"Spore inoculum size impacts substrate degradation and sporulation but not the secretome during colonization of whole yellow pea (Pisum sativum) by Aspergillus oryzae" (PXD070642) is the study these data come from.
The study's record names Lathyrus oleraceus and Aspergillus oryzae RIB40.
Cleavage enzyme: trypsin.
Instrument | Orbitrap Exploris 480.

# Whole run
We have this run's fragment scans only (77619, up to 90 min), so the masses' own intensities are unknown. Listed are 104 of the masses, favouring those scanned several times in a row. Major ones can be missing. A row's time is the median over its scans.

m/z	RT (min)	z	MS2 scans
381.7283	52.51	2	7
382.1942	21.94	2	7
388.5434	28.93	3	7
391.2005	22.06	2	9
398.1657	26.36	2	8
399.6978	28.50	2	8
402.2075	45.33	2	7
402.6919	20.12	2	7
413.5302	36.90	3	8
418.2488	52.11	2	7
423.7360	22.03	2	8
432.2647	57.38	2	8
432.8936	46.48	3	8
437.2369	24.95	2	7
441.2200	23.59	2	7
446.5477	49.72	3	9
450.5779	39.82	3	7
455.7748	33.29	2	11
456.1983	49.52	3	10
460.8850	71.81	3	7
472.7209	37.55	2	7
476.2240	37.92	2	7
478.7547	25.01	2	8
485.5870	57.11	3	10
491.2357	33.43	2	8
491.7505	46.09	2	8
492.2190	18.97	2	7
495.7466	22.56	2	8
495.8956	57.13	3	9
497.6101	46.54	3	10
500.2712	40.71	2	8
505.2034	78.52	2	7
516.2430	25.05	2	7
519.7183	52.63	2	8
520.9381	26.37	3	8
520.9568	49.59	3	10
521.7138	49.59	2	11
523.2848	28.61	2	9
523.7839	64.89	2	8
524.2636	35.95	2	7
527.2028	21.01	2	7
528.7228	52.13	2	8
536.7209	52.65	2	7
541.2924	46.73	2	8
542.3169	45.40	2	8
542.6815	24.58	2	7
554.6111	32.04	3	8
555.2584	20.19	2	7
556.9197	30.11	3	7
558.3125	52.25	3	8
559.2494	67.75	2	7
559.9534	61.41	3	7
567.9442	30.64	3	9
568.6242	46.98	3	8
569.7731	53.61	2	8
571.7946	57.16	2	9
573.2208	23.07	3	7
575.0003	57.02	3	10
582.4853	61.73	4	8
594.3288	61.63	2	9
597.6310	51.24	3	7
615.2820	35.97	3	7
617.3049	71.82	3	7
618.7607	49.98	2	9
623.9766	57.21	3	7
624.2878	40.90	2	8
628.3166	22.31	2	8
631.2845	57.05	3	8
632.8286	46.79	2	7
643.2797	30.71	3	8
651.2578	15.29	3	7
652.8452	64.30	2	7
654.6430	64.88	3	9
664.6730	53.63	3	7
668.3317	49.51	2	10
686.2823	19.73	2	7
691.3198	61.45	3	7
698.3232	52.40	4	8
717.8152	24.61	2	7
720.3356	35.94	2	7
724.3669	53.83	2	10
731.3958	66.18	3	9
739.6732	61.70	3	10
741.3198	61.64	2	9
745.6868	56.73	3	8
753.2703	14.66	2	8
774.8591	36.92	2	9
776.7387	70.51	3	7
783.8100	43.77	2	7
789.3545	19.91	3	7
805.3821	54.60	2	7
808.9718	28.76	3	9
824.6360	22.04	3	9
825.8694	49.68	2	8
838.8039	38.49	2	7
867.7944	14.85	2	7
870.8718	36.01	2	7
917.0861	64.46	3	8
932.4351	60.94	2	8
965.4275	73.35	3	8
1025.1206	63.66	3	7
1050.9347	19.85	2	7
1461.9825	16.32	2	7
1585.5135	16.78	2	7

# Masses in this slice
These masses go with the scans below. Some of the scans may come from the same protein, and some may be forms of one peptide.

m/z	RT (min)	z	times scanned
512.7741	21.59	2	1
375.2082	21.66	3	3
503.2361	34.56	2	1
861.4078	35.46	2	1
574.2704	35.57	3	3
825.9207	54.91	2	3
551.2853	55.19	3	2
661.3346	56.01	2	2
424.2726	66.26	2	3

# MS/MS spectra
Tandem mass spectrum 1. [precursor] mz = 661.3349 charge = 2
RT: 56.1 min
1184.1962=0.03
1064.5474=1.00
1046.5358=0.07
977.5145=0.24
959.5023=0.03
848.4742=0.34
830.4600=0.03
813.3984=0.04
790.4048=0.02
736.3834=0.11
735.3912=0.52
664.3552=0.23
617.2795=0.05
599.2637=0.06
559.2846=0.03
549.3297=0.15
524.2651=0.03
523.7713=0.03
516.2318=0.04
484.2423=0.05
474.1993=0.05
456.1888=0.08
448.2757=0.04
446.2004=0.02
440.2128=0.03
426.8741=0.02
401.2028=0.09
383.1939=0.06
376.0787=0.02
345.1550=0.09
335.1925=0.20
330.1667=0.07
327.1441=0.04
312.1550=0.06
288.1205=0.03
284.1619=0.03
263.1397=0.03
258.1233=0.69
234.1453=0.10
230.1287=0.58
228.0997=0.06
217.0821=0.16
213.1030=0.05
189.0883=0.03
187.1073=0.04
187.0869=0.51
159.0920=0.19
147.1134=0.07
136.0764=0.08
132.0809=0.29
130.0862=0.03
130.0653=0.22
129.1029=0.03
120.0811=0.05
Fragment matches: {"y1": 147.1134, "y2": 234.1453, "y3": 335.1925, "y4": 448.2757, "y5": 549.3297, "y6": 664.3552, "y7": 735.3912, "y8": 848.4742, "y9": 977.5145, "y10": 1064.5474, "b2": 258.1233, "b3": 345.1550, "b4": 474.1993, "y1-H2O": 129.1029, "y1-NH3": 130.0862, "y8-H2O": 830.4600, "y9-H2O": 959.5023, "y10-H2O": 1046.5358, "y10-H2O²⁺": 523.7713, "y10-NH3²⁺": 524.2651, "b3-H2O": 327.1441, "b4-H2O": 456.1888, "a2": 230.1287, "TS internal": 189.0883, "SE internal": 217.0821, "ADT internal": 288.1205, "SEI-H2O internal": 312.1550, "SEI internal": 330.1667, "SEIA internal": 401.2028, "immonium W": 159.0920}
Shortlist:
1. AWSEIADTITSK 99%
From: feruloyl esterase (AO090001000143, Q2UP23)

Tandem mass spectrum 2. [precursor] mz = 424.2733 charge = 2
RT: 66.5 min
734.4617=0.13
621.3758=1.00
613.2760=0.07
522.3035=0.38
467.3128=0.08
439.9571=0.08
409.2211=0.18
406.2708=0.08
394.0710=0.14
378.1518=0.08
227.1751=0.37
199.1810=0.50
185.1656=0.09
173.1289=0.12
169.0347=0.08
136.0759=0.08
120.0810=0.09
Fragment matches: {"y3": 409.2211, "y4": 522.3035, "y5": 621.3758, "y6": 734.4617, "b2": 227.1751, "a2": 199.1810, "immonium F": 120.0810}
Shortlist:
1. LLVLSFR 95%
From: feruloyl esterase (AO090001000143, Q2UP23)

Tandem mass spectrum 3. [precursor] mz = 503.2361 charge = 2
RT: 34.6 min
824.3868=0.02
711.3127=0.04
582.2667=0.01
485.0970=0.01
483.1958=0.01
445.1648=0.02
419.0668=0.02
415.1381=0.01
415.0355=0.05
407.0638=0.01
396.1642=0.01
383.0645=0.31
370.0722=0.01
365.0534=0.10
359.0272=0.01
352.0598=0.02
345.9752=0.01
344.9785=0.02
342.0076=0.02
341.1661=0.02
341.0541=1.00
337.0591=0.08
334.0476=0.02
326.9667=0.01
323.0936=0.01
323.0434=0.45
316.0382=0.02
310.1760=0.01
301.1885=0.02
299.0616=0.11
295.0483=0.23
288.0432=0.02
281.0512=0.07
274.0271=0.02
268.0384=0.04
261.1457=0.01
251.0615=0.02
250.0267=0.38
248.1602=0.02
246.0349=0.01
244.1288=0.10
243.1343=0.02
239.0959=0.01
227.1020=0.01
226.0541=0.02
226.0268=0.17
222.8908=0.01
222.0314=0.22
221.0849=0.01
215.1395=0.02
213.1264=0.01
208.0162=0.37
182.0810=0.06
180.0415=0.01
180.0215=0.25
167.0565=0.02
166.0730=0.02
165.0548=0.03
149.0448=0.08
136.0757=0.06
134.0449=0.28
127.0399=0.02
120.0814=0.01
Fragment matches: {"y1": 182.0810, "b4": 396.1642, "b5": 483.1958, "b6": 582.2667, "b7": 711.3127, "b8": 824.3868, "immonium Y": 136.0757}
Shortlist:
1. NSGHSVELY 70%
From: feruloyl esterase (AO090001000143, Q2UP23), if the peptide is right

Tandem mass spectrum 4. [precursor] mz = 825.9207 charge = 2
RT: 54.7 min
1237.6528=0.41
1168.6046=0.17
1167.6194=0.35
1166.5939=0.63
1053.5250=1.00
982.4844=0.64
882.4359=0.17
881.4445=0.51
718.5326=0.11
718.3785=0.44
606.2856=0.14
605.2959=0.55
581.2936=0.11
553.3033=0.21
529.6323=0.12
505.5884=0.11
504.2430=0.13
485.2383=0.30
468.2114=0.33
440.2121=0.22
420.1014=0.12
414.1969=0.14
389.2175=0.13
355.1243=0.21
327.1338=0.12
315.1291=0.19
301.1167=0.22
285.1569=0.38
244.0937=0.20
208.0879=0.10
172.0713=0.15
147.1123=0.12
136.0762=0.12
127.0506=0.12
Fragment matches: {"y1": 147.1123, "y3": 389.2175, "y4": 504.2430, "y5": 605.2959, "y6": 718.3785, "y7": 881.4445, "y8": 982.4844, "y9": 1053.5250, "y10": 1166.5939, "y11": 1237.6528, "b3": 285.1569, "b4": 414.1969, "b5": 485.2383, "b5-NH3": 468.2114, "b6-NH3": 581.2936, "GN internal": 172.0713, "NE internal": 244.0937, "GNE internal": 301.1167, "NEA internal": 315.1291, "immonium Y": 136.0762}
Shortlist:
1. LGNEALATYITDQNK 99%
From: feruloyl esterase (AO090001000143, Q2UP23)

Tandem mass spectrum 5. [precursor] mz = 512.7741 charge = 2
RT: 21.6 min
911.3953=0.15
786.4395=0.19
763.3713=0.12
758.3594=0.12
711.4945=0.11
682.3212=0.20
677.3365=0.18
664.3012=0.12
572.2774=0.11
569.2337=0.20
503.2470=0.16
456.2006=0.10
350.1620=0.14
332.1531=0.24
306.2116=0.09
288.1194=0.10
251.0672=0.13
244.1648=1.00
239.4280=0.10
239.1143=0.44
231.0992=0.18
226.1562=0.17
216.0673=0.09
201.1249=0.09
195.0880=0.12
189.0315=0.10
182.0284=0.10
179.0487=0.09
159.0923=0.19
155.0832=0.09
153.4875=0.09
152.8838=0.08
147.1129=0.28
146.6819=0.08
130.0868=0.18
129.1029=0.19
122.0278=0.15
Fragment matches: {"y1": 147.1129, "y2": 244.1648, "y7": 786.4395, "b2": 239.1143, "b5": 569.2337, "b6": 682.3212, "y1-H2O": 129.1029, "y1-NH3": 130.0868, "y2-H2O": 226.1562, "b6-H2O": 664.3012, "b7-H2O": 763.3713}
Shortlist:
1. THTNDIVPK 99%
From: feruloyl esterase (AO090001000143, Q2UP23)

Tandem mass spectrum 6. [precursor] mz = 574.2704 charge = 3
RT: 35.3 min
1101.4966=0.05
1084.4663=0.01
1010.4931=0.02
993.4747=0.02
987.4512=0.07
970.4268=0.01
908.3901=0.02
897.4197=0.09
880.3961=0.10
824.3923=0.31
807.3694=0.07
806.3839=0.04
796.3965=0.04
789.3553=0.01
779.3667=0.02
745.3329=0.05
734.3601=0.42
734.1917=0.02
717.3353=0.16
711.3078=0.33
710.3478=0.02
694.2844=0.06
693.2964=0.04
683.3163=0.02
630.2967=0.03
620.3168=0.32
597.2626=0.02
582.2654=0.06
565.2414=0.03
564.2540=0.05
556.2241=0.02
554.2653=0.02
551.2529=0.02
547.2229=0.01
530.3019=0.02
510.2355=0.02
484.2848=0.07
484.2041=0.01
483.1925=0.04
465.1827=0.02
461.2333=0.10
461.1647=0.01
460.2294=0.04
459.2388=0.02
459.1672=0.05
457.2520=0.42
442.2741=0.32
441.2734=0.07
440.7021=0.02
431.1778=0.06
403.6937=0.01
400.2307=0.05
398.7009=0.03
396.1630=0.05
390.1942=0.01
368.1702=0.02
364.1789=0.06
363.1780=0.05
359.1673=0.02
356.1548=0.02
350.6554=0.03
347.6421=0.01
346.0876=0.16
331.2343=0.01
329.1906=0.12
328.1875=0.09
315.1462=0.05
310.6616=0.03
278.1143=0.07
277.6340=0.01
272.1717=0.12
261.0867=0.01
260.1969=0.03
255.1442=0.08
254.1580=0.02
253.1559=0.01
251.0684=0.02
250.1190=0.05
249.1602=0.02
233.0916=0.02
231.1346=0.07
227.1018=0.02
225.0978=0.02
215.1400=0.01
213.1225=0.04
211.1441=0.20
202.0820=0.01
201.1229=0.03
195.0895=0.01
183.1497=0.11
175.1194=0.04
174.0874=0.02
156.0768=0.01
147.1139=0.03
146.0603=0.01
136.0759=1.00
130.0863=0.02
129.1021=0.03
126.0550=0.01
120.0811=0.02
Fragment matches: {"y1": 175.1194, "y2": 272.1717, "y3": 400.2307, "y4": 457.2520, "y5": 620.3168, "y5²⁺": 310.6616, "y6": 734.3601, "y7": 897.4197, "y8": 1010.4931, "b2": 202.0820, "b4": 396.1630, "b5": 483.1925, "b6": 582.2654, "b7": 711.3078, "b7²⁺": 356.1548, "b8": 824.3923, "b9": 987.4512, "b10": 1101.4966, "b10²⁺": 551.2529, "y2-NH3": 255.1442, "y6-NH3": 717.3353, "y6-NH3²⁺": 359.1673, "y7-NH3": 880.3961, "y7-NH3²⁺": 440.7021, "y8-NH3": 993.4747, "b5-H2O": 465.1827, "b6-H2O": 564.2540, "b6-NH3": 565.2414, "b7-H2O": 693.2964, "b7-NH3": 694.2844, "b7-NH3²⁺": 347.6421, "b8-H2O": 806.3839, "b8-NH3": 807.3694, "b8-H2O²⁺": 403.6937, "b9-NH3": 970.4268, "b10-NH3": 1084.4663, "a2": 174.0874, "a4": 368.1702, "a6": 554.2653, "a7": 683.3163, "a8": 796.3965, "GH internal": 195.0895, "HS internal": 225.0978, "YN-CO internal": 250.1190, "YN internal": 278.1143, "immonium Y": 136.0759}
Shortlist:
1. NSGHSVELYNYGQPR 99%
From: feruloyl esterase (AO090001000143, Q2UP23)

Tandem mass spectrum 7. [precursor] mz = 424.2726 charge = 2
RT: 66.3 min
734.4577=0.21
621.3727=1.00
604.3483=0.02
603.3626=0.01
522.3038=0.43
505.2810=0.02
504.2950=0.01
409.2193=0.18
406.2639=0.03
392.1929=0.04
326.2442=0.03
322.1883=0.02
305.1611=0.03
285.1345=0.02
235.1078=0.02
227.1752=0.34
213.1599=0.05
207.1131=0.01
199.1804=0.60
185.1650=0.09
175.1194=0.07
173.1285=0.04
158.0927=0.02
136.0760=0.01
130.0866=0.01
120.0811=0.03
Same precursor as scan 2 and at about the same time. Shared peaks include scan 2's b2, y3, y4, y5 and y6.
Fragment matches: {"y1": 175.1194, "y2": 322.1883, "y3": 409.2193, "y4": 522.3038, "y5": 621.3727, "y6": 734.4577, "b2": 227.1752, "b3": 326.2442, "y1-NH3": 158.0927, "y2-NH3": 305.1611, "y3-NH3": 392.1929, "y4-H2O": 504.2950, "y4-NH3": 505.2810, "y5-H2O": 603.3626, "y5-NH3": 604.3483, "a2": 199.1804, "LV-CO internal": 185.1650, "SF-CO internal": 207.1131, "LV internal": 213.1599, "SF internal": 235.1078, "immonium F": 120.0811}
Shortlist:
1. LLVLSFR 99%
From: feruloyl esterase (AO090001000143, Q2UP23)

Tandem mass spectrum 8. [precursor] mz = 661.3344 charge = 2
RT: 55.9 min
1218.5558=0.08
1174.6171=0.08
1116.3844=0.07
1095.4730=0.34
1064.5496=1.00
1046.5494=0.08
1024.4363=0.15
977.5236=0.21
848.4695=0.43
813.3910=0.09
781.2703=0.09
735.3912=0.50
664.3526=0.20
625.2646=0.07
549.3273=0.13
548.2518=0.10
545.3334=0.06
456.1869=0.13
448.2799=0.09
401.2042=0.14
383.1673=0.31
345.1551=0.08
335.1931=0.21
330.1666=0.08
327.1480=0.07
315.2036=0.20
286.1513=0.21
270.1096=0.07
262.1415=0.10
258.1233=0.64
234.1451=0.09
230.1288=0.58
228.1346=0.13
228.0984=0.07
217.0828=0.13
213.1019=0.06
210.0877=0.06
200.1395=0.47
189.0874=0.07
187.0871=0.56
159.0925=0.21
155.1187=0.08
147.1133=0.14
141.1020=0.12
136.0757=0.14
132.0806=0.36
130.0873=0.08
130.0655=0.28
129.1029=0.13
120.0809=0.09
The same precursor as scan 1 and at about the same time. Recurring here: that scan's y3, y4, y5, y6, y7, y8, y9 and y10.
Fragment matches: {"y1": 147.1133, "y2": 234.1451, "y3": 335.1931, "y4": 448.2799, "y5": 549.3273, "y6": 664.3526, "y7": 735.3912, "y8": 848.4695, "y9": 977.5236, "y10": 1064.5496, "b2": 258.1233, "b3": 345.1551, "y1-H2O": 129.1029, "y1-NH3": 130.0873, "y10-H2O": 1046.5494, "b3-H2O": 327.1480, "b4-H2O": 456.1869, "a2": 230.1288, "TS internal": 189.0874, "SE internal": 217.0828, "SEI internal": 330.1666, "SEIA internal": 401.2042, "immonium W": 159.0925}
Shortlist:
1. AWSEIADTITSK 99%
From: feruloyl esterase (AO090001000143, Q2UP23)

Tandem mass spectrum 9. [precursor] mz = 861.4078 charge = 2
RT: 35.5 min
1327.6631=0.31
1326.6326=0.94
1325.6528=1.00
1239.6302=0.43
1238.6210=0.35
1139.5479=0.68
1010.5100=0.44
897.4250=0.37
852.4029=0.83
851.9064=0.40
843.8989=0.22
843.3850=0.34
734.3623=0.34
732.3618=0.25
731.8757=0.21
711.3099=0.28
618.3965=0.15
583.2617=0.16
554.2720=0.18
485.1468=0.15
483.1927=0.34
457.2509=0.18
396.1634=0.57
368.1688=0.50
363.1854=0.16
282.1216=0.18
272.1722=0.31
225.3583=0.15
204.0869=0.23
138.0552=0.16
Fragment matches: {"y2": 272.1722, "y4": 457.2509, "y6": 734.3623, "y7": 897.4250, "y8": 1010.5100, "y9": 1139.5479, "y10": 1238.6210, "y11": 1325.6528, "b4": 396.1634, "b5": 483.1927, "b7": 711.3099, "a4": 368.1688, "parent-H2O²⁺": 851.9064, "parent-NH3²⁺": 852.4029, "SGH internal": 282.1216, "y10 M+1": 1239.6302}
Shortlist:
1. NSGHSVELYNYGQPR selected as M+1 99%
From: feruloyl esterase (AO090001000143, Q2UP23)

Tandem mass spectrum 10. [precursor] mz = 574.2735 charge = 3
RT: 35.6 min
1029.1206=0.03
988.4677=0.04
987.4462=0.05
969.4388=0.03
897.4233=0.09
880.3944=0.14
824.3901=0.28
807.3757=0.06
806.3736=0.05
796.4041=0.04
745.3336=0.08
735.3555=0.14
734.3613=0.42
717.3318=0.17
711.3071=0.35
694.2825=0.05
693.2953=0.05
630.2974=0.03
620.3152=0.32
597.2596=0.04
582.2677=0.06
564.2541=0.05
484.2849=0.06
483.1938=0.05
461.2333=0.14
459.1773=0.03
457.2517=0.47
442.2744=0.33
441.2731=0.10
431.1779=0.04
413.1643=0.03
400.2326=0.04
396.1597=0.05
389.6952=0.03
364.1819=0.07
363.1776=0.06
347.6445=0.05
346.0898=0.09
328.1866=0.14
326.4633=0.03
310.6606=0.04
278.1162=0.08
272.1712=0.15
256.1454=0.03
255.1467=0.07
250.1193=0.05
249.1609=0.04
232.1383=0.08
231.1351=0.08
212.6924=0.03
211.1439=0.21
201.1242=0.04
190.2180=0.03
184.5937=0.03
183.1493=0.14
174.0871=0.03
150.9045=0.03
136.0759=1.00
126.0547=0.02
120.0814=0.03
Same precursor as scan 6 and at about the same time. Shared peaks include scan 6's b9, y2, y3, y4, y5, y5²⁺, y6 and y7.
Fragment matches: {"y2": 272.1712, "y3": 400.2326, "y4": 457.2517, "y5": 620.3152, "y5²⁺": 310.6606, "y6": 734.3613, "y7": 897.4233, "b4": 396.1597, "b5": 483.1938, "b6": 582.2677, "b7": 711.3071, "b8": 824.3901, "b9": 987.4462, "y2-NH3": 255.1467, "y6-NH3": 717.3318, "y7-NH3": 880.3944, "b6-H2O": 564.2541, "b7-H2O": 693.2953, "b7-NH3": 694.2825, "b7-NH3²⁺": 347.6445, "b8-H2O": 806.3736, "b9-H2O": 969.4388, "a2": 174.0871, "YN-CO internal": 250.1193, "YN internal": 278.1162, "immonium Y": 136.0759}
Shortlist:
1. NSGHSVELYNYGQPR 99%
From: feruloyl esterase (AO090001000143, Q2UP23)

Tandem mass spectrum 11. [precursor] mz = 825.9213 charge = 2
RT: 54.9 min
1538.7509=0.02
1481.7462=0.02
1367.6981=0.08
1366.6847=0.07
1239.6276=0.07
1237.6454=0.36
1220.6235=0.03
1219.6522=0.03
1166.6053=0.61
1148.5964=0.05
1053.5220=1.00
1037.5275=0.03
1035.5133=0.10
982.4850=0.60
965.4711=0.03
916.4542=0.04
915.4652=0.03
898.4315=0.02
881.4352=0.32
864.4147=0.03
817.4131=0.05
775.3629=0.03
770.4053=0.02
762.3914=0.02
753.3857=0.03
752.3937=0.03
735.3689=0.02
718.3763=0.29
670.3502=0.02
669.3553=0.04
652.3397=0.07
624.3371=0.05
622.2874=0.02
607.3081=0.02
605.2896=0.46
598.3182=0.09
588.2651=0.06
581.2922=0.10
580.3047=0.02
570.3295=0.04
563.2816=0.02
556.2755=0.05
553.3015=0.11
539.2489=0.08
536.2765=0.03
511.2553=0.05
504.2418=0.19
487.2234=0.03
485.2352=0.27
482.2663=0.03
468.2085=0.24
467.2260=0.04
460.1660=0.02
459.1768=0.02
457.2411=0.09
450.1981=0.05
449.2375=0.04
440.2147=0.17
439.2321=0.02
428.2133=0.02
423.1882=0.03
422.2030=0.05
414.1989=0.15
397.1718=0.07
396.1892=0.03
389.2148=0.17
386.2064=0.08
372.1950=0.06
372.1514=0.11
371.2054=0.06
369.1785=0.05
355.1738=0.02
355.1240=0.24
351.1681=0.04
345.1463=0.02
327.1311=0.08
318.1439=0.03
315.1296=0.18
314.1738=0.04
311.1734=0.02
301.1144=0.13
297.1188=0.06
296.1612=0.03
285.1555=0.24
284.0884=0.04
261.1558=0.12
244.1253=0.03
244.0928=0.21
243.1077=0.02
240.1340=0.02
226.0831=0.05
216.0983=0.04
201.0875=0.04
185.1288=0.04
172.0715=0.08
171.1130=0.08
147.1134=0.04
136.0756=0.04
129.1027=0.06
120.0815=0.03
Same precursor as scan 4 and at about the same time. The peaks in common include that scan's y4, y5, y6, y7, y8, y9, y10 and y11.
Fragment matches: {"y1": 147.1134, "y2": 261.1558, "y3": 389.2148, "y4": 504.2418, "y5": 605.2896, "y6": 718.3763, "y7": 881.4352, "y8": 982.4850, "y9": 1053.5220, "y10": 1166.6053, "y11": 1237.6454, "y12": 1366.6847, "b2": 171.1130, "b3": 285.1555, "b4": 414.1989, "b5": 485.2352, "b6": 598.3182, "b7": 669.3553, "b8": 770.4053, "y1-H2O": 129.1027, "y3-H2O": 371.2054, "y5-NH3": 588.2651, "y7-NH3": 864.4147, "y9-H2O": 1035.5133, "y10-H2O": 1148.5964, "y11-NH3": 1220.6235, "b4-H2O": 396.1892, "b4-NH3": 397.1718, "b5-H2O": 467.2260, "b5-NH3": 468.2085, "b6-H2O": 580.3047, "b6-NH3": 581.2922, "b8-H2O": 752.3937, "b8-NH3": 753.3857, "b9-H2O": 915.4652, "a4": 386.2064, "a5": 457.2411, "a6": 570.3295, "parent-NH3²⁺": 817.4131, "GN internal": 172.0715, "AL internal": 185.1288, "EA internal": 201.0875, "NE-CO internal": 216.0983, "NE-H2O internal": 226.0831, "QN internal": 243.1077, "NE internal": 244.0928, "EAL-H2O internal": 296.1612, "NEA-H2O internal": 297.1188, "GNE internal": 301.1144, "EAL internal": 314.1738, "NEA internal": 315.1296, "GNEA internal": 372.1514, "NEAL internal": 428.2133, "LATY internal": 449.2375, "immonium Y": 136.0756, "y12 M+1": 1367.6981}
Shortlist:
1. LGNEALATYITDQNK 99%
From: feruloyl esterase (AO090001000143, Q2UP23)

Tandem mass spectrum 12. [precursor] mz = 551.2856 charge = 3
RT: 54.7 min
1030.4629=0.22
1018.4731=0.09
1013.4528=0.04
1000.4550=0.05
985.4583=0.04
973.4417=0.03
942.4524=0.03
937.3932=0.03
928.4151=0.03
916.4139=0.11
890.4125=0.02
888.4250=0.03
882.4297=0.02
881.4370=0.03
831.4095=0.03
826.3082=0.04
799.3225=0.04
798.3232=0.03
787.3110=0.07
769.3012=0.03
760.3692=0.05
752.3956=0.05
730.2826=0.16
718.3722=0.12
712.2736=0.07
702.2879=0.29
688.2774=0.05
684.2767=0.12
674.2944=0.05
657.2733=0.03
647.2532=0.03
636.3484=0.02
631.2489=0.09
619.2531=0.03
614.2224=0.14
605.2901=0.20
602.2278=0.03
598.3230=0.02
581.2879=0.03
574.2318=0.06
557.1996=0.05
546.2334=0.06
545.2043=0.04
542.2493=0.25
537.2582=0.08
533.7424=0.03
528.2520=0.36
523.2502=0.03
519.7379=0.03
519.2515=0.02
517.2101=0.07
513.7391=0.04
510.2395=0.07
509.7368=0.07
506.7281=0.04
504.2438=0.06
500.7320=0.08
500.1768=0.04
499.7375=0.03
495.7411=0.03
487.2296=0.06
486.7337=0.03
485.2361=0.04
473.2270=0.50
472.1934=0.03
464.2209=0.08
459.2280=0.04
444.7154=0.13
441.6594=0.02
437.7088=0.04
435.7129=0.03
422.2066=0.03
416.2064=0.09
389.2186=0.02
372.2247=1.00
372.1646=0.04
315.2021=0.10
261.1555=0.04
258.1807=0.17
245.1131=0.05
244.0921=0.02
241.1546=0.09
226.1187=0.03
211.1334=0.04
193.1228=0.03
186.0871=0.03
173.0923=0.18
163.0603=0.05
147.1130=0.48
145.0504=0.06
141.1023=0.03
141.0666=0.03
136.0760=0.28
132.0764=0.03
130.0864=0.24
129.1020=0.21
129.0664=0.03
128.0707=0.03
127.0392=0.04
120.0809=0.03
Fragment matches: {"y1": 147.1130, "y2": 261.1555, "y3": 389.2186, "y4": 504.2438, "y5": 605.2901, "y6": 718.3722, "y7": 881.4370, "b5": 485.2361, "b6": 598.3230, "y1-H2O": 129.1020, "y1-NH3": 130.0864, "y14-H2O²⁺": 760.3692, "b6-NH3": 581.2879, "b8-H2O": 752.3956, "immonium Y": 136.0760}
Shortlist:
1. LGNEALATYITDQNK selected as M+1 99%
From: feruloyl esterase (AO090001000143, Q2UP23)

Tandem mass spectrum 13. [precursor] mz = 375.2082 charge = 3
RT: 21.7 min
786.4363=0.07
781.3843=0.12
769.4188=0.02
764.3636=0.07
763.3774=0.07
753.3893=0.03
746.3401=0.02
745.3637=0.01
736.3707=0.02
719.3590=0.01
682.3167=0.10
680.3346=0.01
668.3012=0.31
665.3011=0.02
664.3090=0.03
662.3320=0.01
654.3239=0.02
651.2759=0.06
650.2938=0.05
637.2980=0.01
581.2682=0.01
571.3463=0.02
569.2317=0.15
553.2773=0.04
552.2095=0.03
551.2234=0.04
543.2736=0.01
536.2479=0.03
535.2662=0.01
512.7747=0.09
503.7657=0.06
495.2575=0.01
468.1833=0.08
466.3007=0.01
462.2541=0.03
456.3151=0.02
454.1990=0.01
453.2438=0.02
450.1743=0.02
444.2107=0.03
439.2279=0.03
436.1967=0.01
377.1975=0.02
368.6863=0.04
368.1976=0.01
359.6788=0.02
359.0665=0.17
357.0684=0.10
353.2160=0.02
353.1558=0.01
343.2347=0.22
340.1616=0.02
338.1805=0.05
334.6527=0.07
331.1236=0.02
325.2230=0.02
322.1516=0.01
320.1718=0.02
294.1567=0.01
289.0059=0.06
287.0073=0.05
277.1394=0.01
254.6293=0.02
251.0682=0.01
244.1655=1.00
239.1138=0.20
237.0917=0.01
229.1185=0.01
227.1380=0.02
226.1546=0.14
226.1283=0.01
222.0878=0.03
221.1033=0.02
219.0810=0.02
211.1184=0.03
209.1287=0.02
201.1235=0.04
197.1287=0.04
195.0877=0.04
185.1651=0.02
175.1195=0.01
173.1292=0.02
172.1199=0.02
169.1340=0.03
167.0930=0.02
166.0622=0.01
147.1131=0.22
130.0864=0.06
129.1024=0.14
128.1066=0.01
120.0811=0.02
Relative to scan 5, the neutral mass is about 99.07 Da heavier. The peaks in common include that scan's y1, y2 and y7. Shifted by that mass: that scan's b2 to 338.1805 (b3 here), b5 to 668.3012 (b6 here), b6 to 781.3843 (b7 here).
Fragment matches: {"y1": 147.1131, "y2": 244.1655, "y3": 343.2347, "y3²⁺": 172.1199, "y4": 456.3151, "y5": 571.3463, "y7": 786.4363, "y8²⁺": 462.2541, "y9²⁺": 512.7747, "b2": 201.1235, "b3": 338.1805, "b4": 439.2279, "b5": 553.2773, "b5²⁺": 277.1394, "b6": 668.3012, "b6²⁺": 334.6527, "b7": 781.3843, "y1-H2O": 129.1024, "y1-NH3": 130.0864, "y2-H2O": 226.1546, "y2-NH3": 227.1380, "y3-H2O": 325.2230, "y7-NH3": 769.4188, "y8-H2O²⁺": 453.2438, "y9-H2O²⁺": 503.7657, "b3-H2O": 320.1718, "b5-H2O": 535.2662, "b5-NH3": 536.2479, "b6-H2O": 650.2938, "b6-NH3": 651.2759, "b7-H2O": 763.3774, "b7-NH3": 764.3636, "a2": 173.1292, "a7": 753.3893, "VP-CO internal": 169.1340, "VP internal": 197.1287, "TH-CO internal": 211.1184, "TH-H2O internal": 221.1033, "DI internal": 229.1185, "TH internal": 239.1138, "THT-H2O internal": 322.1516, "TND internal": 331.1236, "THT internal": 340.1616, "HTN internal": 353.1558, "TNDI internal": 444.2107, "HTND internal": 468.1833}
Shortlist:
1. VTHTNDIVPK 99%
From: feruloyl esterase (AO090001000143, Q2UP23)

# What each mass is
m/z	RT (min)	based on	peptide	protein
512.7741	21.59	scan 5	THTNDIVPK	feruloyl esterase (Q2UP23)
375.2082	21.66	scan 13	VTHTNDIVPK	feruloyl esterase (Q2UP23)
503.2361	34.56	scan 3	NSGHSVELY (uncertain)	feruloyl esterase (Q2UP23), if the peptide is right
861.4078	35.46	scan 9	NSGHSVELYNYGQPR selected as M+1	feruloyl esterase (Q2UP23)
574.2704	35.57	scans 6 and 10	NSGHSVELYNYGQPR	feruloyl esterase (Q2UP23)
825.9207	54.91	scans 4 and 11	LGNEALATYITDQNK	feruloyl esterase (Q2UP23)
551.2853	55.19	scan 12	LGNEALATYITDQNK selected as M+1	feruloyl esterase (Q2UP23)
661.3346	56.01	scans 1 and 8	AWSEIADTITSK	feruloyl esterase (Q2UP23)
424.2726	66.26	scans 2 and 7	LLVLSFR	feruloyl esterase (Q2UP23)

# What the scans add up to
- Scans 1, 2, 4, 5, 6, 7, 8, 9, 10, 11, 12 and 13: 6 peptides of feruloyl esterase (AO090001000143, Q2UP23). These scans cover residues 101-107, 142-153, 187-216 and 222-231 of its 295 residues. Scan 3 may belong here too.